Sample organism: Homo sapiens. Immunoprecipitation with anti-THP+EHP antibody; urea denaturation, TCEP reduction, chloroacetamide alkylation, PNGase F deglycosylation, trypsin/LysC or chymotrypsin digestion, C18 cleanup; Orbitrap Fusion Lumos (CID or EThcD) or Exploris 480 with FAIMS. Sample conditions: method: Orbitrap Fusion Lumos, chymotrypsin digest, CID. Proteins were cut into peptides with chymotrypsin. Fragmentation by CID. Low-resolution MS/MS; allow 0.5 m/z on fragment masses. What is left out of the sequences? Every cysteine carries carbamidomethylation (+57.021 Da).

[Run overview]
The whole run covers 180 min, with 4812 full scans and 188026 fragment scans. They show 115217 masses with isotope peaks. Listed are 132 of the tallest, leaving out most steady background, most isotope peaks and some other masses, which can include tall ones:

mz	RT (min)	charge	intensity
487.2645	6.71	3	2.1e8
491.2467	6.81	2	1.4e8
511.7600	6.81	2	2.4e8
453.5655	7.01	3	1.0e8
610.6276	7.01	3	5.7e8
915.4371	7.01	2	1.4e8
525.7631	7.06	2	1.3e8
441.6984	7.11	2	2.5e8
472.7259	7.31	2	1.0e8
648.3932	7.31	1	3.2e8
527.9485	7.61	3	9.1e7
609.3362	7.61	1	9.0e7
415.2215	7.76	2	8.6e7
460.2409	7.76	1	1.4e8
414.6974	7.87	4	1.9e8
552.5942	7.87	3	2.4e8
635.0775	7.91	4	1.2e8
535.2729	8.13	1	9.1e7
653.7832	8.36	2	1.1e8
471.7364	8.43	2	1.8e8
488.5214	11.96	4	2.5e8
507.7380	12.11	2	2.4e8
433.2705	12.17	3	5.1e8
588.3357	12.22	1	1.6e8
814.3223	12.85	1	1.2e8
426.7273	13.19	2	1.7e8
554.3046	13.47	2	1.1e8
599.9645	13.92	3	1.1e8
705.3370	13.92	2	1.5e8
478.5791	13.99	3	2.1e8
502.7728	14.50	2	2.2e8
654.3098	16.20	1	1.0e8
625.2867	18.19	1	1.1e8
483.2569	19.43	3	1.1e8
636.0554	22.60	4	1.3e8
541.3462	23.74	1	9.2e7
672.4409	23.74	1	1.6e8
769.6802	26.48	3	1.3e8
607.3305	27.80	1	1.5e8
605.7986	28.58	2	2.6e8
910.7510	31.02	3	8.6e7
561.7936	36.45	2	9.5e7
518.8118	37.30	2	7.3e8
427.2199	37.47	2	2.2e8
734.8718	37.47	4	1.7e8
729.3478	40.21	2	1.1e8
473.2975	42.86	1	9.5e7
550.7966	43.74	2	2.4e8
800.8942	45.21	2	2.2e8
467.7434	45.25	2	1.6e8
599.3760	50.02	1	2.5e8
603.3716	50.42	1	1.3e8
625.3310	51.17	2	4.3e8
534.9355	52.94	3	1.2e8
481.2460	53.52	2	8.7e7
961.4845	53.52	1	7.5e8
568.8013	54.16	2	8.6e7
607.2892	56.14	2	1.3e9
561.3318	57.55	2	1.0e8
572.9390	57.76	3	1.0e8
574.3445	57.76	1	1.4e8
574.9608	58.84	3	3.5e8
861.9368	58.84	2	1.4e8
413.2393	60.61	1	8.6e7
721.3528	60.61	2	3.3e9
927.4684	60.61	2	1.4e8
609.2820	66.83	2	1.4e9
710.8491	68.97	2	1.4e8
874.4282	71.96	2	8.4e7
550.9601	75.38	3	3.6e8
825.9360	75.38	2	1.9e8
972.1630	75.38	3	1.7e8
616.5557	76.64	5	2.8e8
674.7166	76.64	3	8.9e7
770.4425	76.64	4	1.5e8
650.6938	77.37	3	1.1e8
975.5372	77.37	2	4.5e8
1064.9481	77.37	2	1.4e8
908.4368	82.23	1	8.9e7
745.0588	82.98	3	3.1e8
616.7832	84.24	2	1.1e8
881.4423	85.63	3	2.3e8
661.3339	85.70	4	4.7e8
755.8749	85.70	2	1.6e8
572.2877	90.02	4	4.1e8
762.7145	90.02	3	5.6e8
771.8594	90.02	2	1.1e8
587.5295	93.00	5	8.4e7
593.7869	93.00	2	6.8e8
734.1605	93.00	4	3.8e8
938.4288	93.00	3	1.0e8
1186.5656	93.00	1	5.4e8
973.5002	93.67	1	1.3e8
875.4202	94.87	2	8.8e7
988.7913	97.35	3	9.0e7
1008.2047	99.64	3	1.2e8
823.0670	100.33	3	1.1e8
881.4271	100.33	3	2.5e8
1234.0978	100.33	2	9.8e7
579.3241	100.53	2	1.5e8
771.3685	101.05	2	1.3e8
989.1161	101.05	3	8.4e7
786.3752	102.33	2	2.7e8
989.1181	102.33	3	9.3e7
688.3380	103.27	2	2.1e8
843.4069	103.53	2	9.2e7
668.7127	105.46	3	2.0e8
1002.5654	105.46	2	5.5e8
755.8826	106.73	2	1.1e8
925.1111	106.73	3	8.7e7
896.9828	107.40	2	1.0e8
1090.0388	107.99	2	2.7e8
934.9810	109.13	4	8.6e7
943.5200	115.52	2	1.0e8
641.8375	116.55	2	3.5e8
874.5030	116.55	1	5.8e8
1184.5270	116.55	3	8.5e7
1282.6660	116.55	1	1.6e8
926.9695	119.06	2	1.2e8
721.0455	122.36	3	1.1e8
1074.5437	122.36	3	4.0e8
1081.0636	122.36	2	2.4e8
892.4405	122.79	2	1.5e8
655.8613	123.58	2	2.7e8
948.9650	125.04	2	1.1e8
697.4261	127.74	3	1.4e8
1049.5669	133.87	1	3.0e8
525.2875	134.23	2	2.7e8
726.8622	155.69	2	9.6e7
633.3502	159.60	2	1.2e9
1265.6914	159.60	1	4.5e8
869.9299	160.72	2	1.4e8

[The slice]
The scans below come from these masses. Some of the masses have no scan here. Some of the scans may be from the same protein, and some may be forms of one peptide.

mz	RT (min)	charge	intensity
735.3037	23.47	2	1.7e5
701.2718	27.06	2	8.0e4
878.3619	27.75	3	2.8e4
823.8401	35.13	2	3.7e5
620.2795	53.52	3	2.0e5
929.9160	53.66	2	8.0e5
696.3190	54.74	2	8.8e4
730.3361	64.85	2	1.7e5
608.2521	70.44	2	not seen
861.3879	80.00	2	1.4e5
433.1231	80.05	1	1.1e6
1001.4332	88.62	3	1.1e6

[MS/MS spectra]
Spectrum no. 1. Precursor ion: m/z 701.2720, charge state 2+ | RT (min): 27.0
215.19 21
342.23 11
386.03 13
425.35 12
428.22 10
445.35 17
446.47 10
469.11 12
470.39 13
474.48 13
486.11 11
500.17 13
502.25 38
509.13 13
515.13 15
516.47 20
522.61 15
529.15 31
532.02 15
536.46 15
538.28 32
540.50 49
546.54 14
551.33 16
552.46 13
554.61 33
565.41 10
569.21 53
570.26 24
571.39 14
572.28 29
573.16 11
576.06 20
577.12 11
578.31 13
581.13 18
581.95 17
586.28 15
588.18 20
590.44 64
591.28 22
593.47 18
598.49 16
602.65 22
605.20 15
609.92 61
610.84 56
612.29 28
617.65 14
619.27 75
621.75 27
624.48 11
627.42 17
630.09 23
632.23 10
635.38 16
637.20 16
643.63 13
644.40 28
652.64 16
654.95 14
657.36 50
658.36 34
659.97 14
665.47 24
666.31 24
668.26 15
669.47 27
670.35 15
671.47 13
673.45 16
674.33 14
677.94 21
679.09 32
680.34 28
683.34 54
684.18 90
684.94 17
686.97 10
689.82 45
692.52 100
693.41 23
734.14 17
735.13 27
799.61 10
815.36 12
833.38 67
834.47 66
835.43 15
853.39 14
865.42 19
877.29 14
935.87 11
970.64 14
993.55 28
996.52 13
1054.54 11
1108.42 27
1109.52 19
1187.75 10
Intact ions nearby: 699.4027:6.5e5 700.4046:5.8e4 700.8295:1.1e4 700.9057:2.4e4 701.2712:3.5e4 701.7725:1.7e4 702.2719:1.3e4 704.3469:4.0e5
Proposed sequence: ACREGCVCDAGF (0.99)
From: IgGFc-binding protein (FCGBP, Q9Y6R7)
Peak labels: 692.52 (precursor-H2O++) | 833.38 (b7) | 590.44 (b10++) | 569.21 (y5) | 1108.42 (b9) | 570.26 (y5 13C) | 1109.52 (b9 13C) | 668.26 (y6) | 500.17 (b4-NH3) | 815.36 (b7-H2O)

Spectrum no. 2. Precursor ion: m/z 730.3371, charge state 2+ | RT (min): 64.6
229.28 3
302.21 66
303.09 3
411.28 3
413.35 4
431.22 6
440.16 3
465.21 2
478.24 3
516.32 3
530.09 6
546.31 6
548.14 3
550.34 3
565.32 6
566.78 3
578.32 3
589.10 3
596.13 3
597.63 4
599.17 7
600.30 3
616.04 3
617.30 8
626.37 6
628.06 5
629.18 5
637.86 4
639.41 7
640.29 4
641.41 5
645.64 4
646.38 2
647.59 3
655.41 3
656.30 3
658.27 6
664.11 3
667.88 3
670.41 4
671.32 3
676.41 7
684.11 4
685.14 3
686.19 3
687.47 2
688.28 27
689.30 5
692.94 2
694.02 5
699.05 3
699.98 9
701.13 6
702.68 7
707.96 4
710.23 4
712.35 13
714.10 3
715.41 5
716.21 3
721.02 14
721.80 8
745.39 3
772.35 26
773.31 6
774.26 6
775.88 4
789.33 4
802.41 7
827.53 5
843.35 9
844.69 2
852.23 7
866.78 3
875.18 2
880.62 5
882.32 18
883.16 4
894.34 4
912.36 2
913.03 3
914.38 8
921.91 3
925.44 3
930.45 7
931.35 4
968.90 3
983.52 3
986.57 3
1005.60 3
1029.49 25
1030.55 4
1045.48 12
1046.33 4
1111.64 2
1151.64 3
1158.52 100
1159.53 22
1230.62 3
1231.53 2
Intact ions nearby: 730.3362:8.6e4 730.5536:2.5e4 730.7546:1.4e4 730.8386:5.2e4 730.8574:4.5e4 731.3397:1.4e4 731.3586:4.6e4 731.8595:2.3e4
Proposed sequence: VSACQAAGGQVEPW (0.99)
From: IgGFc-binding protein (FCGBP, Q9Y6R7)
Peak labels: 1158.52 (b12) | 302.21 (y2) | 688.28 (b7) | 772.35 (y7) | 1029.49 (b11) | 1159.53 (b12 13C) | 721.02 (precursor-H2O++) | 843.35 (y8) | 617.30 (b6) | 914.38 (y9) | 930.45 (b10) | 802.41 (b9) | 431.22 (y3) | 658.27 (y5) | 546.31 (b5) | 773.31 (y7 13C) | 689.30 (b7 13C) | 715.41 (y6) | 670.41 (b7-H2O) | 1030.55 (b11 13C) | 931.35 (b10 13C) | 745.39 (b8)

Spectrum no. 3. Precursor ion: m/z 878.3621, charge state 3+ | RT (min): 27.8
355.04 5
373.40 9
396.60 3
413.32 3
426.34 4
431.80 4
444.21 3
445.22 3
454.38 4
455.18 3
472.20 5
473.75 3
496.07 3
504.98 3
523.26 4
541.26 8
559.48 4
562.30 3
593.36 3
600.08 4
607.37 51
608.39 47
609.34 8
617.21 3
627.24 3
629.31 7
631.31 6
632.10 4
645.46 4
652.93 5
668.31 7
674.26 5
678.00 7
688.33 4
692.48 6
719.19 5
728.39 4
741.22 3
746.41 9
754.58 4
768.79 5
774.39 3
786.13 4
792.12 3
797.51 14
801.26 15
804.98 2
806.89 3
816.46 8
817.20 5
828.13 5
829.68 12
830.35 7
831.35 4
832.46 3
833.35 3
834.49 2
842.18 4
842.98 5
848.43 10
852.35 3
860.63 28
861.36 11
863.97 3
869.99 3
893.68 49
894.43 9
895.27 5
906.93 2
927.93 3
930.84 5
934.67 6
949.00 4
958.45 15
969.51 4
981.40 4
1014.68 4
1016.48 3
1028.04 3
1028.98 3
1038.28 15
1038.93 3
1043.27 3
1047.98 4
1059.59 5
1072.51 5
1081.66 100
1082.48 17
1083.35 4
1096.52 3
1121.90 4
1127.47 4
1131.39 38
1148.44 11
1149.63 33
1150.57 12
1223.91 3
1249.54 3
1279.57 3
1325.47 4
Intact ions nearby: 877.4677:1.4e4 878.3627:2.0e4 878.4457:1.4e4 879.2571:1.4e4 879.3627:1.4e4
Proposed sequence: EGGEVSCEPSSCGPHETCRPSGGSL (0.99)
From: IgGFc-binding protein (FCGBP, Q9Y6R7)
Peak labels: 1081.66 (y20++) | 893.68 (y17++) | 1131.39 (y21++) | 801.26 (y15++) | 1038.28 (y19++) | 797.51 (y22+++) | 829.68 (y24-H2O+++ or y24-NH3+++) | 848.43 (b8) | 472.20 (b5) | 719.19 (b7)

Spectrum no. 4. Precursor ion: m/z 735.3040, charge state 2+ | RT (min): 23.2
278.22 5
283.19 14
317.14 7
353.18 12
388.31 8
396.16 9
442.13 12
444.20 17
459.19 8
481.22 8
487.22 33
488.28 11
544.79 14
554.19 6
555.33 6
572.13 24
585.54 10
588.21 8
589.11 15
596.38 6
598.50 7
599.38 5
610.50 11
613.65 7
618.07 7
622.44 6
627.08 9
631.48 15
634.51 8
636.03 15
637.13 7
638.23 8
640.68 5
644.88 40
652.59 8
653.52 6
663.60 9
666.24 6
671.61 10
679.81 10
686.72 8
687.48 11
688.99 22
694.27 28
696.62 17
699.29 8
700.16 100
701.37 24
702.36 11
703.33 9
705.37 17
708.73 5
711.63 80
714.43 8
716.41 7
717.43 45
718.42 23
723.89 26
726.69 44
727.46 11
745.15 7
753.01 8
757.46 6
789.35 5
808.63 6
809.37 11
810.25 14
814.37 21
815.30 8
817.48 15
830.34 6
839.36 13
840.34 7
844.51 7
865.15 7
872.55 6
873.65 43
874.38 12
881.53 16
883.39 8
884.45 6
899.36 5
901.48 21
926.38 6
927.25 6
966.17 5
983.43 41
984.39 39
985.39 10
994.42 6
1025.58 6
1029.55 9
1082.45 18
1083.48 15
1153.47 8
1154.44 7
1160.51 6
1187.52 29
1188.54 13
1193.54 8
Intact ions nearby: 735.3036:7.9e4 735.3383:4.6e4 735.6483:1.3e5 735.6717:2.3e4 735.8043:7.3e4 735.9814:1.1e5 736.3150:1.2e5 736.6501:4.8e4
Proposed sequence: GCVAVGSTTCQASGD (0.75); alternatively something else (0.25)
From: IgGFc-binding protein (FCGBP, Q9Y6R7), if the peptide is right
Peak labels: 726.69 (precursor-H2O++) | 983.43 (y10) | 487.22 (b5) | 1082.45 (y11) | 1083.48 (y11 13C) | 631.48 (b7) | 839.36 (y8) | 488.28 (b5 13C) | 388.31 (b4) | 459.19 (a5 or y5-H2O) | 1153.47 (y12) | 714.43 (b8-H2O) | 840.34 (y8 13C) | 1154.44 (y12 13C) | 317.14 (b3) | 926.38 (y9) | 278.22 (y3)

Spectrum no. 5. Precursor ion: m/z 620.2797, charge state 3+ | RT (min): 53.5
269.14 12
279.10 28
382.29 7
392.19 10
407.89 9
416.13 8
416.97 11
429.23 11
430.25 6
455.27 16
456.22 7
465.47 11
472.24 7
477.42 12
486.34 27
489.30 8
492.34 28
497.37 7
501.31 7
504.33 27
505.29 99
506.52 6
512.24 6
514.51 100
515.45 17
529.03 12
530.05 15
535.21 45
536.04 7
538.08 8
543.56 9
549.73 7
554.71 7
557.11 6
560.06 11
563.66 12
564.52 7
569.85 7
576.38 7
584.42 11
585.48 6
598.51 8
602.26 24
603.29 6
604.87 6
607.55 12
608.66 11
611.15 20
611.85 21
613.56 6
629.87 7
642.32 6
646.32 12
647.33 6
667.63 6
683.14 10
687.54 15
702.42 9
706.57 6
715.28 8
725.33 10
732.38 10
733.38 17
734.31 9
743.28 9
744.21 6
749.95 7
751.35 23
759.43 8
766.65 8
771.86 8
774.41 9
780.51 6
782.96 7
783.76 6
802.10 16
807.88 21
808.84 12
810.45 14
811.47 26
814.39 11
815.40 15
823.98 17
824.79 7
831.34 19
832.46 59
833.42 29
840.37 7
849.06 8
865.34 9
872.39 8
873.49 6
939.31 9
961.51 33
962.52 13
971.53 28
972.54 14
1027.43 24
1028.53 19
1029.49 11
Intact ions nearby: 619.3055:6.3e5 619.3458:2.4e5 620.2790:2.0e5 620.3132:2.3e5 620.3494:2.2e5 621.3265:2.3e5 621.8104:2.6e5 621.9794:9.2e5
Proposed sequence: VLSGDTCVPVGQCGCLH (0.99)
From: IgGFc-binding protein (FCGBP, Q9Y6R7)
Peak labels: 514.51 (y9++) | 832.46 (b8) | 833.42 (b8 13C) | 486.34 (y4) | 1027.43 (y9) | 831.34 (y7) | 823.98 (y15++) | 733.38 (b7) | 687.54 (b13++) | 269.14 (y2) | 646.32 (y5) | 607.55 (b12++) | 465.47 (b9++) | 416.97 (b8++) | 814.39 (b8-H2O or y7-NH3) | 429.23 (y3) | 734.31 (b7 13C) | 543.56 (b11++) | 774.41 (y6) | 598.51 (b12-H2O++) | 472.24 (b5) | 780.51 (y14++) | 647.33 (y5 13C)

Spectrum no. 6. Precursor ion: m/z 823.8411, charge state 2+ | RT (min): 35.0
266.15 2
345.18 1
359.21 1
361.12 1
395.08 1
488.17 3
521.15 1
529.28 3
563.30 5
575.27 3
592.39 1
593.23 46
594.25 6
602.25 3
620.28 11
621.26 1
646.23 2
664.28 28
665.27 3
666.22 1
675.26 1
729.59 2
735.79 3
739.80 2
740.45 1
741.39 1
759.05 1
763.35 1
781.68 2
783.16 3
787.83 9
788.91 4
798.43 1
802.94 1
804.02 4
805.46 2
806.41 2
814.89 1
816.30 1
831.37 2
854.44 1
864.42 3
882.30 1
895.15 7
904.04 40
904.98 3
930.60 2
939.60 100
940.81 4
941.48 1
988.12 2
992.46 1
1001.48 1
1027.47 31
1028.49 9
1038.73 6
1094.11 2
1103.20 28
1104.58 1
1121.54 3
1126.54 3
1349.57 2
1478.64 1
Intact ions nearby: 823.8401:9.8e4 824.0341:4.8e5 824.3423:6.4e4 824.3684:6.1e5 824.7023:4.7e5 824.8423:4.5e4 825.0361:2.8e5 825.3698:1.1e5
Compared with scan 5, the neutral mass is about 212.15 Da lighter. Shared peaks include that scan's y5, y7 and y9. Shifted by that mass: scan 5's b8 to 620.28 (b6 here).
Proposed sequence: SGDTCVPVGQCGCLH (0.90)
From: IgGFc-binding protein (FCGBP, Q9Y6R7)
Peak labels: 1027.47 (y9) | 620.28 (b6) | 1028.49 (y9 13C) | 602.25 (b6-H2O) | 1126.54 (y10) | 831.37 (y7) | 646.23 (y5) | 930.60 (y8) | 621.26 (b6 13C)

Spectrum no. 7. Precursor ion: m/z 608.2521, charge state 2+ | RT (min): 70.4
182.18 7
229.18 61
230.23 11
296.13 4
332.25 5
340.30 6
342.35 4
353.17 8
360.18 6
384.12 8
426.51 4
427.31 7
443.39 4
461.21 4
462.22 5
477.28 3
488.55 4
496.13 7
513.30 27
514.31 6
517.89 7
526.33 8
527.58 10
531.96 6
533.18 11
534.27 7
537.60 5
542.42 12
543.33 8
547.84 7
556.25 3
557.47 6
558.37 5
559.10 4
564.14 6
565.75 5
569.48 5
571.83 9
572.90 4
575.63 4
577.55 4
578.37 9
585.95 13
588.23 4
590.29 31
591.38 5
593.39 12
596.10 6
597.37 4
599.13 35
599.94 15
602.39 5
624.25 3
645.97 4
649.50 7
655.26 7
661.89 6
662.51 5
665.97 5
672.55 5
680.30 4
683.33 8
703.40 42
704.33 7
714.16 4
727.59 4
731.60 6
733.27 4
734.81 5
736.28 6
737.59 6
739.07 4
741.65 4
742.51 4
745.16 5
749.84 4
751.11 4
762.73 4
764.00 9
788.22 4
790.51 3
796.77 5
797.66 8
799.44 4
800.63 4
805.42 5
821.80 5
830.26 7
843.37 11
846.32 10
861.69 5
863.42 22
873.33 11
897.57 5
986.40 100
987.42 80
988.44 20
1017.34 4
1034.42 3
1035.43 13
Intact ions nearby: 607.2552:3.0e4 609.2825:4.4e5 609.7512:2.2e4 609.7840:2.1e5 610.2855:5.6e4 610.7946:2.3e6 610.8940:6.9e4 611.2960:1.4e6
Proposed sequence: QLMCGLCGNY (0.99)
From: IgGFc-binding protein (FCGBP, Q9Y6R7)
Peak labels: 703.40 (b6) | 599.13 (precursor-H2O++) | 590.29 (b5) | 513.30 (y4) | 863.42 (b7) | 533.18 (b4) | 843.37 (y7) | 846.32 (b7-NH3) | 353.17 (y3) | 683.33 (y6) | 704.33 (b6 13C) | 182.18 (y1) | 514.31 (y4 13C) | 591.38 (b5 13C) | 296.13 (y2) | 1034.42 (b9)

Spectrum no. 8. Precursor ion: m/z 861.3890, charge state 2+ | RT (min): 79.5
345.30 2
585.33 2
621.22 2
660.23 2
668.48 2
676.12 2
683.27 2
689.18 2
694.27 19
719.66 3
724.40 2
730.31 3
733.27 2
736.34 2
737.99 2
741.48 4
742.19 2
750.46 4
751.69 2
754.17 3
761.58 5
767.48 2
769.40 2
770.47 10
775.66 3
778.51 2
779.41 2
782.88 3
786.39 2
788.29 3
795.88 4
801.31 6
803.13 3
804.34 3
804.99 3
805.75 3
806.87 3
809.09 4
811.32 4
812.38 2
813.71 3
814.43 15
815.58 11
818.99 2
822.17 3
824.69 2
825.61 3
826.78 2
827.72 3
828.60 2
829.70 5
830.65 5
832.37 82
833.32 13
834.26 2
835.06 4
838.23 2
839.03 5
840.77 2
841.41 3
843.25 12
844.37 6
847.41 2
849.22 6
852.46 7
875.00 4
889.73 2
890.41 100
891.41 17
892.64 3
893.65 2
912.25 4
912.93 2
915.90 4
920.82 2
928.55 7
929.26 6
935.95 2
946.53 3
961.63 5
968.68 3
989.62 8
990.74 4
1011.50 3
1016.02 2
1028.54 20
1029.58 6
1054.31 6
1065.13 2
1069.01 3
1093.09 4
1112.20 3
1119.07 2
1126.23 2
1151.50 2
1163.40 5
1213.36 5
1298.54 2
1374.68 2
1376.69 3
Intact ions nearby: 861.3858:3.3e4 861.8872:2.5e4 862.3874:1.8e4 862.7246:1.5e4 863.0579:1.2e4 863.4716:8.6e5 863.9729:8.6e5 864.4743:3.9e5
Against scan 5, this peptide measures about 137.05 Da lighter. Shared peaks include that scan's b8. Moved by the same mass: that scan's y7 to 694.27 (y6 here), y9 to 890.41 (y8 here).
Proposed sequence: VLSGDTCVPVGQCGCL (0.90)
From: IgGFc-binding protein (FCGBP, Q9Y6R7)
Peak labels: 890.41 (y8) | 832.37 (b8) | 1028.54 (b10) | 694.27 (y6) | 891.41 (y8 13C) | 814.43 (b8-H2O) | 833.32 (b8 13C) | 1029.58 (b10 13C)

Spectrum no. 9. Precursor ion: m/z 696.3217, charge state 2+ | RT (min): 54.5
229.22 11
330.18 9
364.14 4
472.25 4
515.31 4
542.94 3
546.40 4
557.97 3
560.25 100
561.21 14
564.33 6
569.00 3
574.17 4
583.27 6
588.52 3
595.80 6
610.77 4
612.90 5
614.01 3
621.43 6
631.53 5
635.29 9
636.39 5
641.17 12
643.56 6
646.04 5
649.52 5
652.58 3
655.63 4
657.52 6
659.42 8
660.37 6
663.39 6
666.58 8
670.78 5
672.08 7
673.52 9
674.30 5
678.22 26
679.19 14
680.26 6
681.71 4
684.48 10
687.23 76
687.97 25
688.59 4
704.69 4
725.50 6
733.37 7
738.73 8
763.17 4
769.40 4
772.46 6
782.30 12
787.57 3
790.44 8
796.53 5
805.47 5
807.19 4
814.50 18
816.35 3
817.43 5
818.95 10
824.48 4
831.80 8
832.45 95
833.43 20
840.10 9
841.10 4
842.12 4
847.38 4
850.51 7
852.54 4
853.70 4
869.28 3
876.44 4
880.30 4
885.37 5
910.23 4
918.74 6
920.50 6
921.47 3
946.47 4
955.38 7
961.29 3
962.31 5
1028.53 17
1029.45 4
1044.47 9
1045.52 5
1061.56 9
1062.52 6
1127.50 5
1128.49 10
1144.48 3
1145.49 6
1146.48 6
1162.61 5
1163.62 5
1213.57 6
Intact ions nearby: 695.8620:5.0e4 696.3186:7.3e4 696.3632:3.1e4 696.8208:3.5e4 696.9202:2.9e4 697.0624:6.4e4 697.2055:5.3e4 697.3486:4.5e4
Compared with scan 8, the neutral mass is about 330.13 Da lighter. The peaks in common include that scan's b8 and b10. Shifted by that mass: that scan's y6 to 364.14 (y3 here), y8 to 560.25 (y5 here).
Proposed sequence: VLSGDTCVPVGQC (0.99)
From: IgGFc-binding protein (FCGBP, Q9Y6R7)
Peak labels: 560.25 (y5) | 832.45 (b8) | 687.23 (precursor-H2O++) | 833.43 (b8 13C) | 814.50 (b8-H2O) | 1028.53 (b10) | 561.21 (y5 13C) | 659.42 (y6) | 733.37 (b7) | 920.50 (y8) | 1213.57 (b12) | 1029.45 (b10 13C) | 472.25 (b5) | 364.14 (y3) | 921.47 (y8 13C)

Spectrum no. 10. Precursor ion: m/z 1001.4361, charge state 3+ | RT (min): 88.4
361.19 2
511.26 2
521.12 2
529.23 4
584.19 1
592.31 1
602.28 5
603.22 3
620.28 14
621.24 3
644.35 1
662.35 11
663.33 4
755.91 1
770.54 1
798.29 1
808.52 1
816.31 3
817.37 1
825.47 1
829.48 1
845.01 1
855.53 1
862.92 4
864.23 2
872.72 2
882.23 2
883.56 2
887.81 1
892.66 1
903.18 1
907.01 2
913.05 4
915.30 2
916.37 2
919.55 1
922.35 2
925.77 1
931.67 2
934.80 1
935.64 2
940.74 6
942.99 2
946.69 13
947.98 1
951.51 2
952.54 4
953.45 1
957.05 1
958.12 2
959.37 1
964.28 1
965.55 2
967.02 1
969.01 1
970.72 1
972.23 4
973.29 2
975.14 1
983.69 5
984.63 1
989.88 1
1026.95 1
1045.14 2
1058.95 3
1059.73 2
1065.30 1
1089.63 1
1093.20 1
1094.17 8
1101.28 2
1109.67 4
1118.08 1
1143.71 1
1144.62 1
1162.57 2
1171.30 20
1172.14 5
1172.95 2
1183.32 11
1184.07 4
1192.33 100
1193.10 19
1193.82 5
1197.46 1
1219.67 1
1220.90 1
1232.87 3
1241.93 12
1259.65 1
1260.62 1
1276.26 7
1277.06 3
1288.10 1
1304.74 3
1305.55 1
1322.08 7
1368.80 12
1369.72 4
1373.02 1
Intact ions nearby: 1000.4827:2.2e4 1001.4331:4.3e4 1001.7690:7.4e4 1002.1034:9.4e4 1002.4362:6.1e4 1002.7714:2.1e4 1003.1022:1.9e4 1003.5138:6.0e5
Proposed sequence: SGDTCVPVGQCGCLHDDRYYPLGQTF (0.99)
From: IgGFc-binding protein (FCGBP, Q9Y6R7)
Peak labels: 1192.33 (y20++) | 1171.30 (b20++) | 620.28 (b6) | 946.69 (b25+++) | 1368.80 (b24++) | 1241.93 (y21++) | 1183.32 (y20-H2O++) | 662.35 (y6) | 1094.17 (y18++) | 1276.26 (b22++) | 602.28 (b6-H2O) | 663.33 (y6 13C) | 816.31 (b8) | 1304.74 (b23++) | 621.24 (b6 13C) | 361.19 (b4) | 817.37 (b8 13C)

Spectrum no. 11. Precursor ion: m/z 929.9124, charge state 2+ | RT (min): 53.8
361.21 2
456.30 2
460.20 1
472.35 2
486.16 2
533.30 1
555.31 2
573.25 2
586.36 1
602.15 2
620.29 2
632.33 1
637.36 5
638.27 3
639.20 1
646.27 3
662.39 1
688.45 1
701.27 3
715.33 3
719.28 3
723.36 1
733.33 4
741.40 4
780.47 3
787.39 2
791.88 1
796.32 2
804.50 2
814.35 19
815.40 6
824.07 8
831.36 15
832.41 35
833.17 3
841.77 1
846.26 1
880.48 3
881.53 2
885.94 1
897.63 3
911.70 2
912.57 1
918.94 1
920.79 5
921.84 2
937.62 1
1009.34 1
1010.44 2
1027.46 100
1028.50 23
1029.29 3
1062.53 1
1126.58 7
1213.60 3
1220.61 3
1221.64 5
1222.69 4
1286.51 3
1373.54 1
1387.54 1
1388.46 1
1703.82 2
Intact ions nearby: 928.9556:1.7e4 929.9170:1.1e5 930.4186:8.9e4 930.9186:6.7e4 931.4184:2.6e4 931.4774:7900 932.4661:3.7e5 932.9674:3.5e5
Same neutral mass as scan 5, at another charge and at about the same time. Shared peaks include scan 5's b7, b8, y4, y5, y7, y9, y14++ and y15++.
Proposed sequence: VLSGDTCVPVGQCGCLH (0.90)
From: IgGFc-binding protein (FCGBP, Q9Y6R7)
Peak labels: 1027.46 (y9) | 832.41 (b8) | 814.35 (b8-H2O or y7-NH3) | 831.36 (y7) | 824.07 (y15++) | 1126.58 (y10) | 733.33 (b7) | 1213.60 (b12) | 646.27 (y5) | 780.47 (y14++) | 1286.51 (y11) | 715.33 (b7-H2O) | 880.48 (y16++) | 573.25 (b6) | 804.50 (a8) | 486.16 (y4)

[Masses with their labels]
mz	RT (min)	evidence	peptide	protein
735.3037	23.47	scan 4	GCVAVGSTTCQASGD (uncertain)	FCGBP, if the peptide is right
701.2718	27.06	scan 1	ACREGCVCDAGF	FCGBP
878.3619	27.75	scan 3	EGGEVSCEPSSCGPHETCRPSGGSL	FCGBP
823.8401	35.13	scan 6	SGDTCVPVGQCGCLH	FCGBP
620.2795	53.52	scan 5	VLSGDTCVPVGQCGCLH	FCGBP
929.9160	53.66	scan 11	VLSGDTCVPVGQCGCLH	FCGBP
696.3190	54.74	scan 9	VLSGDTCVPVGQC	FCGBP
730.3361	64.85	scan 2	VSACQAAGGQVEPW	FCGBP
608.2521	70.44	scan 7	QLMCGLCGNY	FCGBP
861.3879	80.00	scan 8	VLSGDTCVPVGQCGCL	FCGBP
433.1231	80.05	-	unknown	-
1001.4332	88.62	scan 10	SGDTCVPVGQCGCLHDDRYYPLGQTF	FCGBP

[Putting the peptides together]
- Scans 1, 2, 3, 5, 6, 7, 8, 9, 10 and 11: 9 peptides of IgGFc-binding protein (FCGBP, Q9Y6R7). These scans cover residues 2366-2405, 2419-2443, 2585-2594 and 2710-2723 of its 5405 residues. Scan 4 may belong here too.